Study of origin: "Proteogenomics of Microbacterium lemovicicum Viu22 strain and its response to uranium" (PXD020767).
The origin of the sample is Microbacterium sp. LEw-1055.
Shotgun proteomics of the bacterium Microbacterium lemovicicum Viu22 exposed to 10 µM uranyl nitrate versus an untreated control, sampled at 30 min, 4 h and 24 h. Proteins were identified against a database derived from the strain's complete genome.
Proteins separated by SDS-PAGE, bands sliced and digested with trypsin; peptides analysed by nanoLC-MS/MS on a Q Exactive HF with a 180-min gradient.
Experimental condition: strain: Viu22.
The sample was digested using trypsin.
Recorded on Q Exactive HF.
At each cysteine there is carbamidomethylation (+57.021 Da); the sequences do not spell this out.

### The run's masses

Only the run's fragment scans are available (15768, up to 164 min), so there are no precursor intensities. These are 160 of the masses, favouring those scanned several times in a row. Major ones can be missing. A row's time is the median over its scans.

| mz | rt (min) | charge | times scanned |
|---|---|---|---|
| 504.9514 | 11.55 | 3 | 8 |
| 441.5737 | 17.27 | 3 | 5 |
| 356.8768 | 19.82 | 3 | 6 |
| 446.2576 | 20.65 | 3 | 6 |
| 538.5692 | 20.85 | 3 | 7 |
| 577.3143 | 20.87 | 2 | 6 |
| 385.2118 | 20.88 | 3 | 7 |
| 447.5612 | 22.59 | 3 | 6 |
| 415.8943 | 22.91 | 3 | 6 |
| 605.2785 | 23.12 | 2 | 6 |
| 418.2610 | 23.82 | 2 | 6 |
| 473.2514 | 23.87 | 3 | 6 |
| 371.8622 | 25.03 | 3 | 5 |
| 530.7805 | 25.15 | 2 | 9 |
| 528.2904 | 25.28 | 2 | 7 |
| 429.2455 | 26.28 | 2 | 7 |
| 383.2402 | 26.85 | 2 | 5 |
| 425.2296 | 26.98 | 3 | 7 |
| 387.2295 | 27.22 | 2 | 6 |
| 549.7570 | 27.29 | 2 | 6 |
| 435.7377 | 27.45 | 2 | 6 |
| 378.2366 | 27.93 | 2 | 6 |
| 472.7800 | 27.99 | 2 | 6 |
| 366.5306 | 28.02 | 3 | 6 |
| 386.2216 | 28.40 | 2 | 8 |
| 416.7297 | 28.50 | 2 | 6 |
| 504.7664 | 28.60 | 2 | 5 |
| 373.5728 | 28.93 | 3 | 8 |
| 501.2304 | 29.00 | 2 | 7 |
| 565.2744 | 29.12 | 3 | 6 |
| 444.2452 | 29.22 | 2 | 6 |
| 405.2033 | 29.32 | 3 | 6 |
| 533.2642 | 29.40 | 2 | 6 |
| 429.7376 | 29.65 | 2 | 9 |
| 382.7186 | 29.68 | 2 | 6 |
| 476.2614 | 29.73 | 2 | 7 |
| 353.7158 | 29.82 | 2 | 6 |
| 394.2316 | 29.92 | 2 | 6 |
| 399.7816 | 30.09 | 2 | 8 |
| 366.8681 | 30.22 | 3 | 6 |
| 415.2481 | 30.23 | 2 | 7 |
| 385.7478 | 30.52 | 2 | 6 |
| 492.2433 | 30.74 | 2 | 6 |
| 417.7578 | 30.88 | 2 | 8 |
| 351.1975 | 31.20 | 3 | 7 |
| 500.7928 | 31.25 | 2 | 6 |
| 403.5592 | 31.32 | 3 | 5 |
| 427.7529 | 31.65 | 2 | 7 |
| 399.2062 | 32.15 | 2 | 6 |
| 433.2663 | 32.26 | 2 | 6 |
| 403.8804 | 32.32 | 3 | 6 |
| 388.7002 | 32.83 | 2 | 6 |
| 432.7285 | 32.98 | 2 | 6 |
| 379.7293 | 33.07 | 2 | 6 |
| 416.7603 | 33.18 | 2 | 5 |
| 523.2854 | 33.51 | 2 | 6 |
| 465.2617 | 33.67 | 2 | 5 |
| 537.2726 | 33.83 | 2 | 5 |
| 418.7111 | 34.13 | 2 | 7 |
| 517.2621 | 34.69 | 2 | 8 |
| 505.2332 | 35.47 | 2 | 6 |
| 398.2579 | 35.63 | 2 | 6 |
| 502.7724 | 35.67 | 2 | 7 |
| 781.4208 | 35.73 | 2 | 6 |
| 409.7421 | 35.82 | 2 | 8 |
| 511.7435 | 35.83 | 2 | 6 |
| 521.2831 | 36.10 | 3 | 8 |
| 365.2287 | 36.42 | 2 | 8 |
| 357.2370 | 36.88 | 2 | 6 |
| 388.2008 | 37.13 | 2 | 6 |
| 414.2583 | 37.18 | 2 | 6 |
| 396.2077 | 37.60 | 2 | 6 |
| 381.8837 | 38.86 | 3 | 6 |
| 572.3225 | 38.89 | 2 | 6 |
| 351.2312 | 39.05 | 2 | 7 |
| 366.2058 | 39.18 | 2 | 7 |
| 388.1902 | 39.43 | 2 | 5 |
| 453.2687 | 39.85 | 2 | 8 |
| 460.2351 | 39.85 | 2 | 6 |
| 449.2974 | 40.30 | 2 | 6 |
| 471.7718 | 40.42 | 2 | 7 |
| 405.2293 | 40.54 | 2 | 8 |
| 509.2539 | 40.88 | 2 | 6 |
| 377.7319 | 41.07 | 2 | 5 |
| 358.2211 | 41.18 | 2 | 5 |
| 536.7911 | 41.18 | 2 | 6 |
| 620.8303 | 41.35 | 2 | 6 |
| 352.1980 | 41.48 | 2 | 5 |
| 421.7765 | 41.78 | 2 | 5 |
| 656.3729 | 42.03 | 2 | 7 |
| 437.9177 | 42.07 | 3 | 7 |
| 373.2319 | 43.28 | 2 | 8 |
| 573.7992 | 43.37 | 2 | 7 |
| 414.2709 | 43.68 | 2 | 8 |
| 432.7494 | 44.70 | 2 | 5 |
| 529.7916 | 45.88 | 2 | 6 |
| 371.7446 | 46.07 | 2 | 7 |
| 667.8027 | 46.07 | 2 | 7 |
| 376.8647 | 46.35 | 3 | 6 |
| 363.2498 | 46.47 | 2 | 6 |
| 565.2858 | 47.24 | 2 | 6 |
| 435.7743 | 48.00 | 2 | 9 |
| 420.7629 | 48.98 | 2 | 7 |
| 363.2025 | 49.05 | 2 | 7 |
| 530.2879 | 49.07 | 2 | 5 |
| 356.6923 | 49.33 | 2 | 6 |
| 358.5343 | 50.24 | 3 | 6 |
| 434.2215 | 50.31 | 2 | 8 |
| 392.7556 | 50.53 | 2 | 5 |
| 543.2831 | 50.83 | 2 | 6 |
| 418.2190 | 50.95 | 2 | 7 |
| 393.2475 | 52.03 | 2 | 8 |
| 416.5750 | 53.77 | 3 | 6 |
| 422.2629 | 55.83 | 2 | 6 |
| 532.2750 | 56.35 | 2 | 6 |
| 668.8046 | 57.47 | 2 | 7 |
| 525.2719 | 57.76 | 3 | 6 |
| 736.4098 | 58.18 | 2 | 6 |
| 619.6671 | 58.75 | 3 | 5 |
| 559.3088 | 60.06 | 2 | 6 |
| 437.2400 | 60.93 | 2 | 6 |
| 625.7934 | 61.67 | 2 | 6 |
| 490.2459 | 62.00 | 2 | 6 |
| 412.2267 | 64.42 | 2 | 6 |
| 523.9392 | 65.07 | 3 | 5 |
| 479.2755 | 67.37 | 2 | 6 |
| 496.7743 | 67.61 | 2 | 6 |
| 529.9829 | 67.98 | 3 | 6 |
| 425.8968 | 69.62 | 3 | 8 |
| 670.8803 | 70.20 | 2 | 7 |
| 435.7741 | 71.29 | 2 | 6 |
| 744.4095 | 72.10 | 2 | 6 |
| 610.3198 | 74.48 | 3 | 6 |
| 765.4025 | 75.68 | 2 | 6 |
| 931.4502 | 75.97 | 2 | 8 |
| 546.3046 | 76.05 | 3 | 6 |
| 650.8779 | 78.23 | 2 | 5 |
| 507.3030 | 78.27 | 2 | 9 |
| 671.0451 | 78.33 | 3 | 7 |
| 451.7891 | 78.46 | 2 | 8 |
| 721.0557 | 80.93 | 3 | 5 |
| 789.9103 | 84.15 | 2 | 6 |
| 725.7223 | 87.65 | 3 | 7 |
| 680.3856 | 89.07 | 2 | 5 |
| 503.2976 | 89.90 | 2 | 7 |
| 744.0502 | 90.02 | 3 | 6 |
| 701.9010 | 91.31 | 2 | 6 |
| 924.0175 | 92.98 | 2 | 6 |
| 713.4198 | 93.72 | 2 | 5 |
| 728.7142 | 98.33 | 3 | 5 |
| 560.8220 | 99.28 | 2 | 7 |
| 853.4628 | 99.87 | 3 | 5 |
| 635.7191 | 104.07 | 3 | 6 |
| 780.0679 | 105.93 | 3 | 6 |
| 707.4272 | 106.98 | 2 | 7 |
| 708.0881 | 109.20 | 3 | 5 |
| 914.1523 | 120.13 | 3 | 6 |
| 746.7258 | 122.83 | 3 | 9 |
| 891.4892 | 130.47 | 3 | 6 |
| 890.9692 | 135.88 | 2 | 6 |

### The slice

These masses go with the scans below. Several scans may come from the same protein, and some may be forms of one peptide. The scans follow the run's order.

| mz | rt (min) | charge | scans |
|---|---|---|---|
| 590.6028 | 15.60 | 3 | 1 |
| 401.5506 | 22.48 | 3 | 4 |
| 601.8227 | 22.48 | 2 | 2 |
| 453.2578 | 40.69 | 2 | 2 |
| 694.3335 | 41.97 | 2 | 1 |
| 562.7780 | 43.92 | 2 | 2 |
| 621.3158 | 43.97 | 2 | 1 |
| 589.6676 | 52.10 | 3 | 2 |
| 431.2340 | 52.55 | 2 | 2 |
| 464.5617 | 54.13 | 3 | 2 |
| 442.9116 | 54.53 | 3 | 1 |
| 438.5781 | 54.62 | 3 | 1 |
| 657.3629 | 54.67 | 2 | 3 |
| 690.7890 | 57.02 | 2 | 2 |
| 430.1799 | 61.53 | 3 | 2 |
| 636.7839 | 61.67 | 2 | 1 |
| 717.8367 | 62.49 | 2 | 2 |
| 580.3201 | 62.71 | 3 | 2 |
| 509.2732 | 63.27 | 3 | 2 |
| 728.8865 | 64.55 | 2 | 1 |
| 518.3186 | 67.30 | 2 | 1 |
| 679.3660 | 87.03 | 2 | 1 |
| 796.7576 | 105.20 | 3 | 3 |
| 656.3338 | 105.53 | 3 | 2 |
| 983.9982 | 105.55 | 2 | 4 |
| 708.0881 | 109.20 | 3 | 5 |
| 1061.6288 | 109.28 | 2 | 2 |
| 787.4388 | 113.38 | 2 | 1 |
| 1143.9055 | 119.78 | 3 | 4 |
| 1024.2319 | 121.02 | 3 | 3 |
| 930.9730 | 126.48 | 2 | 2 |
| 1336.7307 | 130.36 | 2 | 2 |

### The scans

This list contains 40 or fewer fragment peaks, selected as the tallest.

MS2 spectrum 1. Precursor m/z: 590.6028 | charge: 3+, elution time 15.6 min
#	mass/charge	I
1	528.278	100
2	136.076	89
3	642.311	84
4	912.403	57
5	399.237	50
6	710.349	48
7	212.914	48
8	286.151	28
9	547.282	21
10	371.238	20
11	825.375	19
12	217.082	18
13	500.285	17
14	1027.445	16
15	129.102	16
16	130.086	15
Candidates:
1. REIENTDSDYDREK (firm)
Peak assignments: y4 at 547.282; y5 at 710.349; y6 at 825.375; y7 at 912.403; y8 at 1027.445; b2 at 286.151; b3 at 399.237; b4 at 528.278; b5 at 642.311; y1-18 at 129.102; y1-17 at 130.086; a3 at 371.238; a4 at 500.285; int TD at 217.082; Y immonium at 136.076

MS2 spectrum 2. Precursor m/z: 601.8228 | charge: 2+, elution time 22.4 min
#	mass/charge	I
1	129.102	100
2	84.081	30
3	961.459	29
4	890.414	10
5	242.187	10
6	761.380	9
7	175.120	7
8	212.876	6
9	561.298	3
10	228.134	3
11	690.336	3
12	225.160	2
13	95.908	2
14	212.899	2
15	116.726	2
Candidates:
1. LKAEAEAESVR (firm)
Peak assignments: y1 at 175.120; y5 at 561.298; y6 at 690.336; y7 at 761.380; y8 at 890.414; y9 at 961.459; b2 at 242.187; b2-17 at 225.160; K-17 immonium at 84.081

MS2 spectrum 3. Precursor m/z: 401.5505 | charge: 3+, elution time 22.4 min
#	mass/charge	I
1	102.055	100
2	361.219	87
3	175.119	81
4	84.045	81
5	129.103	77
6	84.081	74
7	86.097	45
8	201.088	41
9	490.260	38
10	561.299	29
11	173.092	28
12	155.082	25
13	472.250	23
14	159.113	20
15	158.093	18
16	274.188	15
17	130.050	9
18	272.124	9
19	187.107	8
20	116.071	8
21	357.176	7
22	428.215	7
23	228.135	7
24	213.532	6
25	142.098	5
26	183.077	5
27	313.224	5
Candidates:
1. LKAEAEAESVR (firm)
Peak assignments: y1 at 175.119; y2 at 274.188; y3 at 361.219; y4 at 490.260; y5 at 561.299; b3 at 313.224; y1-17 at 158.093; y4-18 at 472.250; int AEA at 272.124; E-18 immonium at 84.045; K-17 immonium at 84.081; L/I immonium at 86.097; E immonium at 102.055

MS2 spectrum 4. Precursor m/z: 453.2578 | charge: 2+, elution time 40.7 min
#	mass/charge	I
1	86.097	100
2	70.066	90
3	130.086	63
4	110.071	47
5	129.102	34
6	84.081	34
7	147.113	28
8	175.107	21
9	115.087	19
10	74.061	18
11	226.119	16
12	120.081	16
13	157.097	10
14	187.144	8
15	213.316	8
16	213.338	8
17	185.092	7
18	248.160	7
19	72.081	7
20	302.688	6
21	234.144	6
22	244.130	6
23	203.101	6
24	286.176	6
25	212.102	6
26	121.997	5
Candidates: none found

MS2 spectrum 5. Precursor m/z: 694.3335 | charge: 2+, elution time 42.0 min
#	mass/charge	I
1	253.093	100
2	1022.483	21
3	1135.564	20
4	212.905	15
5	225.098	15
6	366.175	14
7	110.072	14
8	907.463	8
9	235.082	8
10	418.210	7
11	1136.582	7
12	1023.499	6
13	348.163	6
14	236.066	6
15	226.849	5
Candidates:
1. DHLDAGSVASPYR (good)
Peak assignments: y9 at 907.463; y10 at 1022.483; y11 at 1135.564; b2 at 253.093; b3 at 366.175; y3-17 at 418.210; b2-18 at 235.082; b3-18 at 348.163; a2 at 225.098; H immonium at 110.072

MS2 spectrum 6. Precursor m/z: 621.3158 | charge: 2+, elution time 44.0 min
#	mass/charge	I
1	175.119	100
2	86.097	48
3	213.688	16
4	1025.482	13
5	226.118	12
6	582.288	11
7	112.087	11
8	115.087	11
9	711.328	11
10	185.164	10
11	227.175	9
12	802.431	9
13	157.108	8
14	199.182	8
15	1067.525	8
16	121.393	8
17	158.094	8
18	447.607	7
Candidates:
1. IIAFDEEARR with a sodium ion in place of a proton (+21.982 Da); the site is not settled (tentative)
Peak assignments: y1 at 175.119; b2 at 227.175; b5 at 582.288; b6 at 711.328; b9 at 1067.525; y1-18 at 157.108; y1-17 at 158.094; a2 at 199.182; L/I immonium at 86.097; R-17 immonium at 112.087

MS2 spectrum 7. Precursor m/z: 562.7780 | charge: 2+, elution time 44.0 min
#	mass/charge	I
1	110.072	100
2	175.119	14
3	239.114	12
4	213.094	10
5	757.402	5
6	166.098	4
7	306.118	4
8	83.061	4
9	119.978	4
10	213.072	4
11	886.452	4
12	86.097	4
Candidates:
1. HTEGPEWLR (firm)
Peak assignments: y1 at 175.119; y6 at 757.402; y7 at 886.452; b2 at 239.114; b4(2+) at 213.094; L/I immonium at 86.097; H immonium at 110.072

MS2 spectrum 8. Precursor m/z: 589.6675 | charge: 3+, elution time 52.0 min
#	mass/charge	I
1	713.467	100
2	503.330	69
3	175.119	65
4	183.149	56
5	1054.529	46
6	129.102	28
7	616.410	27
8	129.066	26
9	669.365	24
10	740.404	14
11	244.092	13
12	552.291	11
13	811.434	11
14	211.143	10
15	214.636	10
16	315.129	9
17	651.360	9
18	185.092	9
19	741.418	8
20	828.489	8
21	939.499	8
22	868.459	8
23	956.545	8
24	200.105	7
Candidates:
1. EGLRNVAAGADPISLKR (firm)
Peak assignments: y1 at 175.119; y4 at 503.330; y5 at 616.410; y6 at 713.467; y7 at 828.489; y9 at 956.545; b6 at 669.365; b7 at 740.404; b8 at 811.434; b9 at 868.459; b10 at 939.499; b11 at 1054.529; b5-18 at 552.291; b6-18 at 651.360; int AG at 129.066; int PI-28 at 183.149; int PI at 211.143; int GAD at 244.092; int AGAD at 315.129

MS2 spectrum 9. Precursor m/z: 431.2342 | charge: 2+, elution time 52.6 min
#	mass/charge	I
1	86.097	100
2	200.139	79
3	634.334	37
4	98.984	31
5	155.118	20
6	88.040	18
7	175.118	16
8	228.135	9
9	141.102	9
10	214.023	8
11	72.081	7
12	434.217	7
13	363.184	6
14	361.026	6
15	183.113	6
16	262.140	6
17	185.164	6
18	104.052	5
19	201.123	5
Candidates:
1. NISIAGMR (tentative)
2. NISLAGMR (tentative)
The sequence fits with Ile and with Leu.
Peak assignments (best match): y1 at 175.118; y3 at 363.184; y4 at 434.217; y6 at 634.334; b2 at 228.135; a2 at 200.139; int IS-18 at 183.113; int IS at 201.123; L/I immonium at 86.097; M immonium at 104.052

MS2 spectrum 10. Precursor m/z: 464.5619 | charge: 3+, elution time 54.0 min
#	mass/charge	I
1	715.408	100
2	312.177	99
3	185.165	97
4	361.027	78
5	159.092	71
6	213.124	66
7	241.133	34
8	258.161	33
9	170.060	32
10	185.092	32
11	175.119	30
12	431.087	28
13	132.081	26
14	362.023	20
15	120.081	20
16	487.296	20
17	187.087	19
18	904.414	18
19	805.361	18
Candidates:
1. WVTTVSGSFDHR (good)
Peak assignments: y1 at 175.119; y2 at 312.177; y7 at 805.361; y8 at 904.414; a2 at 258.161; F immonium at 120.081; W immonium at 159.092

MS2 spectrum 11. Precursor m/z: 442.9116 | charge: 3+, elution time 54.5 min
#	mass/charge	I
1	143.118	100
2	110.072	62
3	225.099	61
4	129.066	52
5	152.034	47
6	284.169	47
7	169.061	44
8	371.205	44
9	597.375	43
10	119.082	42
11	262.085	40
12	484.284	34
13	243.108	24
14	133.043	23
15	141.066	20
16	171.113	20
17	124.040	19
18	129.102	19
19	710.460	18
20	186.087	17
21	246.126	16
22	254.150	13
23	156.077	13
Candidates:
1. GQGITCIIISHK (firm)
Peak assignments: y2 at 284.169; y3 at 371.205; y4 at 484.284; y5 at 597.375; y6 at 710.460; b2 at 186.087; b3 at 243.108; y1-18 at 129.102; b2-17 at 169.061; b3-18 at 225.099; int GI-28 at 143.118; int GI at 171.113; int TC at 262.085; H immonium at 110.072; C(cam) immonium at 133.043

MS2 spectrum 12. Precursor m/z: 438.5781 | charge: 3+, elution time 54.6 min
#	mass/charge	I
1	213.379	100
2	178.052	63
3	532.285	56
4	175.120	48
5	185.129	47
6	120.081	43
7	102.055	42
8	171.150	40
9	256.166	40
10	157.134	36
Candidates:
1. IAAALAEAANSGVR (good)
Peak assignments: y1 at 175.120; y5 at 532.285; b2 at 185.129; b3 at 256.166; a2 at 157.134; E immonium at 102.055

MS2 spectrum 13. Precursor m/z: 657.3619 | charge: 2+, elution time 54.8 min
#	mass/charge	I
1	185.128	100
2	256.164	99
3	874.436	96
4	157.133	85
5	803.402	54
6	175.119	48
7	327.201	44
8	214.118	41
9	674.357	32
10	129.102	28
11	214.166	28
Same neutral mass as scan 12, in a different charge state and at about the same time. Shared peaks include scan 12's b2, b3 and y1.
Candidates:
1. IAAALAEAANSGVR (firm)
Peak assignments: y1 at 175.119; y7 at 674.357; y8 at 803.402; y9 at 874.436; b2 at 185.128; b3 at 256.164; b4 at 327.201; a2 at 157.133; int AAA at 214.118

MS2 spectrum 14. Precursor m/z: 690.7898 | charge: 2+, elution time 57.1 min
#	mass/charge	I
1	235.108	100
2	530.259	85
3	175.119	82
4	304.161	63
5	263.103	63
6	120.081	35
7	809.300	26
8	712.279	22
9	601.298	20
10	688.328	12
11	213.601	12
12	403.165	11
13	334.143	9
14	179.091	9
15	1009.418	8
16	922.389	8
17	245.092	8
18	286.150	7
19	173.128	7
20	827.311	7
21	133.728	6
Candidates: unidentified

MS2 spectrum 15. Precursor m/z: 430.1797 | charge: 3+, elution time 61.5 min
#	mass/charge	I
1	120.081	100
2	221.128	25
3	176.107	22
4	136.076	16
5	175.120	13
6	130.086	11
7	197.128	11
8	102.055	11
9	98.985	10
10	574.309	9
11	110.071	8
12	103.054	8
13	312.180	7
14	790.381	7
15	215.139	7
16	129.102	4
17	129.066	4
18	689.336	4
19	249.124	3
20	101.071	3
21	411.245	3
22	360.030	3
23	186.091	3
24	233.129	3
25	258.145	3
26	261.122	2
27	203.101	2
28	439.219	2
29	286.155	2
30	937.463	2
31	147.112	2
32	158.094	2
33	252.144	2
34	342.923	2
Candidates: unknown

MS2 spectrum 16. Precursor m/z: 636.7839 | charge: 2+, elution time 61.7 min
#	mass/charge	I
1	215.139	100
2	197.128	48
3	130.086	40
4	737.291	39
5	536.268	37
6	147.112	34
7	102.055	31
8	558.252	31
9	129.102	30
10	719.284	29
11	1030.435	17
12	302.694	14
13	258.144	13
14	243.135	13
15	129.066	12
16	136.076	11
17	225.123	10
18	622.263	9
Candidates:
1. EIELDDPYEK plus a sodium ion in place of a proton (+21.982 Da), site not determined (tentative)
Peak assignments: y1 at 147.112; y4 at 536.268; y8 at 1030.435; b2 at 243.135; b5 at 622.263; b6 at 737.291; y1-18 at 129.102; y1-17 at 130.086; y2-18 at 258.144; b2-18 at 225.123; b6-18 at 719.284; a1 at 102.055; a2 at 215.139; Y immonium at 136.076

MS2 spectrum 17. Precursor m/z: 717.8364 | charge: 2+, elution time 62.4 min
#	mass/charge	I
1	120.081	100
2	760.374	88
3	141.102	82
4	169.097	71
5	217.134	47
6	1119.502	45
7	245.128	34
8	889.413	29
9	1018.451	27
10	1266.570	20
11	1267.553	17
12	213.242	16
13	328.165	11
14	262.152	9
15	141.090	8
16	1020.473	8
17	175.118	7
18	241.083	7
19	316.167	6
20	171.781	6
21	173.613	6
Candidates:
1. APFTEEPTNWSR (firm)
Peak assignments: y1 at 175.118; y2 at 262.152; y6 at 760.374; y7 at 889.413; y8 at 1018.451; y9 at 1119.502; y10 at 1266.570; b2 at 169.097; b3 at 316.167; y2-17 at 245.128; a2 at 141.102; F immonium at 120.081

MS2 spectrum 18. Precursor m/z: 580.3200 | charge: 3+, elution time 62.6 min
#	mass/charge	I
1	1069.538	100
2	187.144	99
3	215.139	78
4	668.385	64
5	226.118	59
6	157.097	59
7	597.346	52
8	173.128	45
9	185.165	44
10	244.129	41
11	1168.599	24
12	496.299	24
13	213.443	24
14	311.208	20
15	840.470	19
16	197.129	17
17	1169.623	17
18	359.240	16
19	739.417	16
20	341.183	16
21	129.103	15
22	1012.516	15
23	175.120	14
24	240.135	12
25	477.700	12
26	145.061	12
Candidates:
1. VGSITLVGGDTAATHLAR (firm)
Peak assignments: y1 at 175.120; y3 at 359.240; y4 at 496.299; y5 at 597.346; y6 at 668.385; y7 at 739.417; y8 at 840.470; y10 at 1012.516; y11 at 1069.538; y12 at 1168.599; b2 at 157.097; b3 at 244.129; b3-18 at 226.118; a2 at 129.103; int GS at 145.061; int IT-28 at 187.144; int IT-18 at 197.129; int IT at 215.139

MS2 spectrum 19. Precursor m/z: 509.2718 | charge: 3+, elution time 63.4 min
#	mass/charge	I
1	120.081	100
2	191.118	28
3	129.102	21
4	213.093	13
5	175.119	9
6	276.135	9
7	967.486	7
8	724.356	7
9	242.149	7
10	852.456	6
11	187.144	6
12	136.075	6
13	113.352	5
Candidates:
1. AFGAIVDKSYEGIR (good)
Peak assignments: y1 at 175.119; y6 at 724.356; y7 at 852.456; y8 at 967.486; b3 at 276.135; a2 at 191.118; int GAI at 242.149; F immonium at 120.081; Y immonium at 136.075

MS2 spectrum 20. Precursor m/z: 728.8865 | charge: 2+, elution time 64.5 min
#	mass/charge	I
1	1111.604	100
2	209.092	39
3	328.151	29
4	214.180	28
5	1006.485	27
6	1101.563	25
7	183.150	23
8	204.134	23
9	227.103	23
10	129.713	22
Candidates:
1. [Acetyl]-TTTPIDLTRPDGK (tentative)
Peak assignments: y2 at 204.134; y10 at 1111.604; b2-18 at 227.103; b3-18 at 328.151

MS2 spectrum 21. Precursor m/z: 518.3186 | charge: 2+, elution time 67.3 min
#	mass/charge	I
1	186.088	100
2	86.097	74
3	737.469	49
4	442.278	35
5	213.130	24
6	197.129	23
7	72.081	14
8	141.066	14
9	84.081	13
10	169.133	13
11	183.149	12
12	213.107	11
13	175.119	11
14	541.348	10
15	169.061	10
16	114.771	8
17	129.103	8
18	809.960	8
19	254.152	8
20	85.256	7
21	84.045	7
Candidates:
1. ANLPVVPIGR (firm)
Peak assignments: y1 at 175.119; y4 at 442.278; y5 at 541.348; y7 at 737.469; b2 at 186.088; b2-17 at 169.061; int PV-28 at 169.133; int PV at 197.129; V immonium at 72.081; L/I immonium at 86.097

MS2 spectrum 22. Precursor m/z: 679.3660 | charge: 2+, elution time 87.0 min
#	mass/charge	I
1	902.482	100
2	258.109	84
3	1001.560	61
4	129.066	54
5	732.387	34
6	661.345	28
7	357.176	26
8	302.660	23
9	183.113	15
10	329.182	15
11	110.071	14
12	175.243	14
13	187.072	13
Candidates:
1. AGEVVGIAGLMGAGR (good)
Peak assignments: y7 at 661.345; y8 at 732.387; y10 at 902.482; y11 at 1001.560; b2 at 129.066; b3 at 258.109; b4 at 357.176; a4 at 329.182; int GE at 187.072

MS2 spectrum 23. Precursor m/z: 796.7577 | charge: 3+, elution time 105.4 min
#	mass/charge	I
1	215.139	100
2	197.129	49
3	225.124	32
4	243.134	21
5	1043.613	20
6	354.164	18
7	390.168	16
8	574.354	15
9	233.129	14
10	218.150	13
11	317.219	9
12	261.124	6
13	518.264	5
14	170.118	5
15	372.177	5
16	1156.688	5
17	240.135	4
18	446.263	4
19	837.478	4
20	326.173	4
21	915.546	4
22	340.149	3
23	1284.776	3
Candidates:
1. EIELDDPYEKIGAELVKEVAK (firm)
Peak assignments: y2 at 218.150; y3 at 317.219; y4 at 446.263; y5 at 574.354; y8 at 915.546; y10 at 1043.613; y11 at 1156.688; y12 at 1284.776; y15(2+) at 837.478; b2 at 243.134; b3 at 372.177; b2-18 at 225.124; b3-18 at 354.164; a2 at 215.139; int PY-28 at 233.129; int PY at 261.124; int PYE at 390.168; int PYEK at 518.264

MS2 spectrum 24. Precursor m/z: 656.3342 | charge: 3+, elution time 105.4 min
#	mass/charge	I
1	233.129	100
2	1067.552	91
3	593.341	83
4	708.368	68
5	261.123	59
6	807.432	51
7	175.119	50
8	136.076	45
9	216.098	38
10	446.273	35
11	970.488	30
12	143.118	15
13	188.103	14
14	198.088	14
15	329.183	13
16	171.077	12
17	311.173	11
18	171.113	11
Candidates:
1. NTLGIDASGAPYVDFASLR (firm)
Peak assignments: y1 at 175.119; y4 at 446.273; y5 at 593.341; y6 at 708.368; y7 at 807.432; y8 at 970.488; y9 at 1067.552; b2 at 216.098; b3 at 329.183; b2-18 at 198.088; b3-18 at 311.173; a2 at 188.103; int LG-28 at 143.118; int LG at 171.113; int PY-28 at 233.129; int PY at 261.123; Y immonium at 136.076

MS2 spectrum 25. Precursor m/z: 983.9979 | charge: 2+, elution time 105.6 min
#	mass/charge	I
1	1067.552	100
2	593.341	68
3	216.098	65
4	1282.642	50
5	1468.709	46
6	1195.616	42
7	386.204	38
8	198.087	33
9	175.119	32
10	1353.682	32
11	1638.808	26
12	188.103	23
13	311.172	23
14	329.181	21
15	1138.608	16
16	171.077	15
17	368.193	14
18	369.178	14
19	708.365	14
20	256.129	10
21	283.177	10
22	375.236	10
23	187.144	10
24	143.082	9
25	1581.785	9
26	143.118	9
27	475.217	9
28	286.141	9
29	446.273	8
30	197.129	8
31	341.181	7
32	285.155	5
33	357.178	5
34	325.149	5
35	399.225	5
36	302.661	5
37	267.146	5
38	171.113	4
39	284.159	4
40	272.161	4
The same neutral mass as scan 24, at another charge and at about the same time. Shared peaks include that scan's b2, b3, y1, y4, y5, y6 and y9.
Candidates:
1. NTLGIDASGAPYVDFASLR (firm)
Peak assignments: y1 at 175.119; y3 at 375.236; y4 at 446.273; y5 at 593.341; y6 at 708.365; y9 at 1067.552; y11 at 1195.616; y12 at 1282.642; y13 at 1353.682; y14 at 1468.709; y15 at 1581.785; y16 at 1638.808; b2 at 216.098; b3 at 329.181; b4 at 386.204; b2-18 at 198.087; b3-18 at 311.172; b4-18 at 368.193; b4-17 at 369.178; a2 at 188.103; int LG-28 at 143.118; int LG at 171.113; int TLG at 272.161; int GID at 286.141; int GIDA at 357.178; int LGID at 399.225; int PYVD at 475.217

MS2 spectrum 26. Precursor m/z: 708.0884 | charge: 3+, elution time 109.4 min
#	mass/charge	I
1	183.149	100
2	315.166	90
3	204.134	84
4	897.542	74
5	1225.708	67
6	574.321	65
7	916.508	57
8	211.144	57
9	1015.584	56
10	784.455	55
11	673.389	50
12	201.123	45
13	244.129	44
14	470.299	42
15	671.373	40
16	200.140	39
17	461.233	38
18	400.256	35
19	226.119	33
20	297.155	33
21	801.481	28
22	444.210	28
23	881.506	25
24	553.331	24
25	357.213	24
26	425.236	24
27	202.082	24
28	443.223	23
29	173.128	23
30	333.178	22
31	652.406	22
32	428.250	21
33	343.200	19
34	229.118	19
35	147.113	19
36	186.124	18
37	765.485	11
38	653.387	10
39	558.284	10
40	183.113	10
Candidates:
1. ISNIKDLLPIVDKVIQEGK (firm)
Peak assignments: y1 at 147.113; y2 at 204.134; y3 at 333.178; y4 at 461.233; y5 at 574.321; y6 at 673.389; y7 at 801.481; y8 at 916.508; y9 at 1015.584; y11 at 1225.708; b2 at 201.123; b3 at 315.166; b4 at 428.250; b6 at 671.373; b7 at 784.455; b8 at 897.542; y2-18 at 186.124; y4-18 at 443.223; y4-17 at 444.210; b2-18 at 183.113; b3-18 at 297.155; a2 at 173.128; a4 at 400.256; int LP-28 at 183.149; int SN at 202.082; int LP at 211.144; int DL at 229.118; int KD at 244.129; int VDK at 343.200; int IKD at 357.213; int PIVD at 425.236; int IKDL at 470.299; int PIVDK at 553.331; int PIVDKV at 652.406

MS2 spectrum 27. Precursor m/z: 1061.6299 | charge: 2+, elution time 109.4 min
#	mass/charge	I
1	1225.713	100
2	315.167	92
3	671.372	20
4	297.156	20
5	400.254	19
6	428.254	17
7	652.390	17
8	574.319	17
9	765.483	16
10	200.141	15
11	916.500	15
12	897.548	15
Same neutral mass as scan 26, in a different charge state and at about the same time. Recurring here: scan 26's b3, b4, b6, b8, y5 and y11.
Candidates:
1. ISNIKDLLPIVDKVIQEGK (good)
Peak assignments: y5 at 574.319; y11 at 1225.713; b3 at 315.167; b4 at 428.254; b6 at 671.372; b8 at 897.548; b3-18 at 297.156; b12-18(2+) at 652.390; a4 at 400.254

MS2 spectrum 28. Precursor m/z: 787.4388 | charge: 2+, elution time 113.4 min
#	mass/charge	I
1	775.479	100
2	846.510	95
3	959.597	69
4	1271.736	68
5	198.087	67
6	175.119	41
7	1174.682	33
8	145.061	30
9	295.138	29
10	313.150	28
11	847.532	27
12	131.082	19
Candidates:
1. GSASPSQLAGFLVALR (good)
Peak assignments: y1 at 175.119; y7 at 775.479; y8 at 846.510; y9 at 959.597; y11 at 1174.682; y12 at 1271.736; b2 at 145.061; b3-18 at 198.087; int PSQ-18 at 295.138; int PSQ at 313.150

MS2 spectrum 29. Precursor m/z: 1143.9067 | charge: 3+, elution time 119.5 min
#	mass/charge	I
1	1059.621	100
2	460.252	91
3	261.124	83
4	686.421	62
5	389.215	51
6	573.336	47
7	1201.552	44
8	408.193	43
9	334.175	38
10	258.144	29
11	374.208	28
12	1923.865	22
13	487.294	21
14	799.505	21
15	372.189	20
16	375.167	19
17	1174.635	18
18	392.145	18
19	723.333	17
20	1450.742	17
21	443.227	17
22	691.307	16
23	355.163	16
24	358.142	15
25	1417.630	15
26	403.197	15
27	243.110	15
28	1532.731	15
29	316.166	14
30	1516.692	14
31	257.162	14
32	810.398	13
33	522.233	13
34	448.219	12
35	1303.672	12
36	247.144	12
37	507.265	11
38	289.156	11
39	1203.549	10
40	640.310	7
Candidates:
1. GYINPYFVTDPERQEAVFEDPYILIANQK (tentative)
2. GYLNPYFVTDPERQEAVFEDPYILIANQK (tentative)
The sequence fits with Ile and with Leu.
Peak assignments (best match): y3 at 389.215; y4 at 460.252; y5 at 573.336; y6 at 686.421; y7 at 799.505; y9 at 1059.621; b3 at 334.175; b4 at 448.219; y2-18 at 257.162; y2-17 at 258.144; y3-17 at 372.189; y4-17 at 443.227; b3-18 at 316.166; b6-17 at 691.307; int NQ at 243.110; int FV at 247.144; int PY at 261.124; int PYI at 374.208; int NPY at 375.167; int FED at 392.145; int PYF at 408.193; int PYIL at 487.294; int NPYF at 522.233; int PYFVTD at 723.333

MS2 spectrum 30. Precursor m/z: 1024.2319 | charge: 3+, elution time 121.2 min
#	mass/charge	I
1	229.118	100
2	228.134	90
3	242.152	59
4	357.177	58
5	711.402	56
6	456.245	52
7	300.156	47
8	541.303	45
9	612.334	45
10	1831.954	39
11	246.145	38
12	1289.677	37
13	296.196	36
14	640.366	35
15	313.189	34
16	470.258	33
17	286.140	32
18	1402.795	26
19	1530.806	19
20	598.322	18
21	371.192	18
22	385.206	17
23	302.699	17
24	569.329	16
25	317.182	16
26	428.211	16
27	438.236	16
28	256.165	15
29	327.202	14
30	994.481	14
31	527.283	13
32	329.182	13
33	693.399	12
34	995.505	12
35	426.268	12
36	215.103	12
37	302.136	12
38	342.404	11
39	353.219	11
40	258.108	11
Candidates:
1. AVVDAIAAVPTGAGDRPIEPVVLQSVDIAQV (tentative)
Peak assignments: y2 at 246.145; y3 at 317.182; b4 at 385.206; b5 at 456.245; b6 at 569.329; b7 at 640.366; b8 at 711.402; y2-18 at 228.134; y2-17 at 229.118; y3-17 at 300.156; y5-18 at 527.283; b5-18 at 438.236; int AAV at 242.152; int AIA at 256.165; int VDA at 286.140; int PVV at 296.196; int SVD at 302.136; int IAQ at 313.189; int AIAA at 327.202; int LQS at 329.182; int DAIA at 371.192; int DIAQ at 428.211

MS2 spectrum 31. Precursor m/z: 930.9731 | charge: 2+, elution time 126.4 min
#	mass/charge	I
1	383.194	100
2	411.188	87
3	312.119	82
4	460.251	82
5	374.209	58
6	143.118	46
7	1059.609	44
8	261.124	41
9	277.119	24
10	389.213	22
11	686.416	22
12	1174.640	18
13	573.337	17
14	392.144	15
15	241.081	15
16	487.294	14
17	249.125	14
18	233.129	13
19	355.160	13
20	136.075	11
Candidates:
1. [Gln->pyro-Glu]-QEAVFEDPYILIANQK (firm)
Peak assignments: y3 at 389.213; y4 at 460.251; y5 at 573.337; y6 at 686.416; y9 at 1059.609; y10 at 1174.640; b2 at 241.081; b3 at 312.119; b4 at 411.188; a4 at 383.194; int PY-28 at 233.129; int FE-28 at 249.125; int PY at 261.124; int FE at 277.119; int PYI at 374.209; int FED at 392.144; int PYIL at 487.294; Y immonium at 136.075

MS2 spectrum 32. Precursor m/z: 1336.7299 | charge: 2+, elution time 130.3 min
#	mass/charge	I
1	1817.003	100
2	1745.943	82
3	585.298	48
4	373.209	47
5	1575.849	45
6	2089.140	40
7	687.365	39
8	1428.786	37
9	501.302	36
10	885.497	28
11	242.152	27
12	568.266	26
Candidates:
1. SALQNAASIAGLFLTTEVVVADKPEK (good)
Peak assignments: y3 at 373.209; y4 at 501.302; y6 at 687.365; y8 at 885.497; y13 at 1428.786; y14 at 1575.849; y16 at 1745.943; y17 at 1817.003; b6 at 585.298; b6-17 at 568.266

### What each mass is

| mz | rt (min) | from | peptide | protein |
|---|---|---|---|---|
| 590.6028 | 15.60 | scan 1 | REIENTDSDYDREK | groEL |
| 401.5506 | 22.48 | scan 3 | LKAEAEAESVR | - |
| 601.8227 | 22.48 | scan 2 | LKAEAEAESVR | - |
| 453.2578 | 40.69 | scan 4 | no label | - |
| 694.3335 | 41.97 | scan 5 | DHLDAGSVASPYR | hutU |
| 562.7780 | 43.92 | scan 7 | HTEGPEWLR | - |
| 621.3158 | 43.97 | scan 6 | IIAFDEEARR with a sodium ion in place of a proton (+21.982 Da) (unlocalised) (only a guess) | groEL, if the peptide is right |
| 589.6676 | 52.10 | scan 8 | EGLRNVAAGADPISLKR | a variant or close relative of groEL |
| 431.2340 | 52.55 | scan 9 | NISIAGMR (I or L uncertain) | Xylose ABC transporter ATP-binding protein (A0A4Y3QID6) |
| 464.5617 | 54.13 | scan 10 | WVTTVSGSFDHR | Dihydrolipoamide acetyltransferase component of pyruvate dehydrogenase complex (A0A147F0Z0) |
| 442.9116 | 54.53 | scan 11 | GQGITCIIISHK | a variant or close relative of Xylose ABC transporter ATP-binding protein (A0A4Y3QID6) |
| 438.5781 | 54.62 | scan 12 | IAAALAEAANSGVR | - |
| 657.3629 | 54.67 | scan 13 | IAAALAEAANSGVR | - |
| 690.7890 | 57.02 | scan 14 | no label | - |
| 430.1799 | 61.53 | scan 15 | no label | - |
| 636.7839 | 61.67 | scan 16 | EIELDDPYEK plus a sodium ion in place of a proton (+21.982 Da), site not determined (only a guess) | groEL, if the peptide is right |
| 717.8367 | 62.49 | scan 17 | APFTEEPTNWSR | CarD family transcriptional regulator (A0ACD4B3E5) |
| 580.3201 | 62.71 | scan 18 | VGSITLVGGDTAATHLAR | - |
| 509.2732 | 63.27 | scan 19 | AFGAIVDKSYEGIR | - |
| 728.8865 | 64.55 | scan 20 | [Acetyl]-TTTPIDLTRPDGK (uncertain) | - |
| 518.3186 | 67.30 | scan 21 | ANLPVVPIGR | - |
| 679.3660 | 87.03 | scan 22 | AGEVVGIAGLMGAGR | Xylose ABC transporter ATP-binding protein (A0A4Y3QID6) |
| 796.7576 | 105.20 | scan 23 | EIELDDPYEKIGAELVKEVAK | groEL |
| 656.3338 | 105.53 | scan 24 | NTLGIDASGAPYVDFASLR | - |
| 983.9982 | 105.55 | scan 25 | NTLGIDASGAPYVDFASLR | - |
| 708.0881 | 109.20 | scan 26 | ISNIKDLLPIVDKVIQEGK | groEL |
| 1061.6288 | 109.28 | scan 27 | ISNIKDLLPIVDKVIQEGK | groEL |
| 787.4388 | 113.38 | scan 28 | GSASPSQLAGFLVALR | - |
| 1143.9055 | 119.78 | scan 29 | GYINPYFVTDPERQEAVFEDPYILIANQK (I or L uncertain) | groEL |
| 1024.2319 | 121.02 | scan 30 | AVVDAIAAVPTGAGDRPIEPVVLQSVDIAQV (uncertain) | - |
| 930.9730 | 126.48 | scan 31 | [Gln->pyro-Glu]-QEAVFEDPYILIANQK | groEL |
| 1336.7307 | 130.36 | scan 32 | SALQNAASIAGLFLTTEVVVADKPEK | a variant or close relative of groEL |

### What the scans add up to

- Scans 1, 8, 23, 26, 27, 29, 31 and 32: 7 peptides of Chaperonin GroEL (groEL, A0A147FBV7, Microbacterium testaceum) or of its close relatives. Scans 6 and 16 may belong here too.
- Scans 9, 11 and 22: 3 peptides of Xylose ABC transporter ATP-binding protein (xylG_1, A0A4Y3QID6, Microbacterium testaceum) or of its close relatives.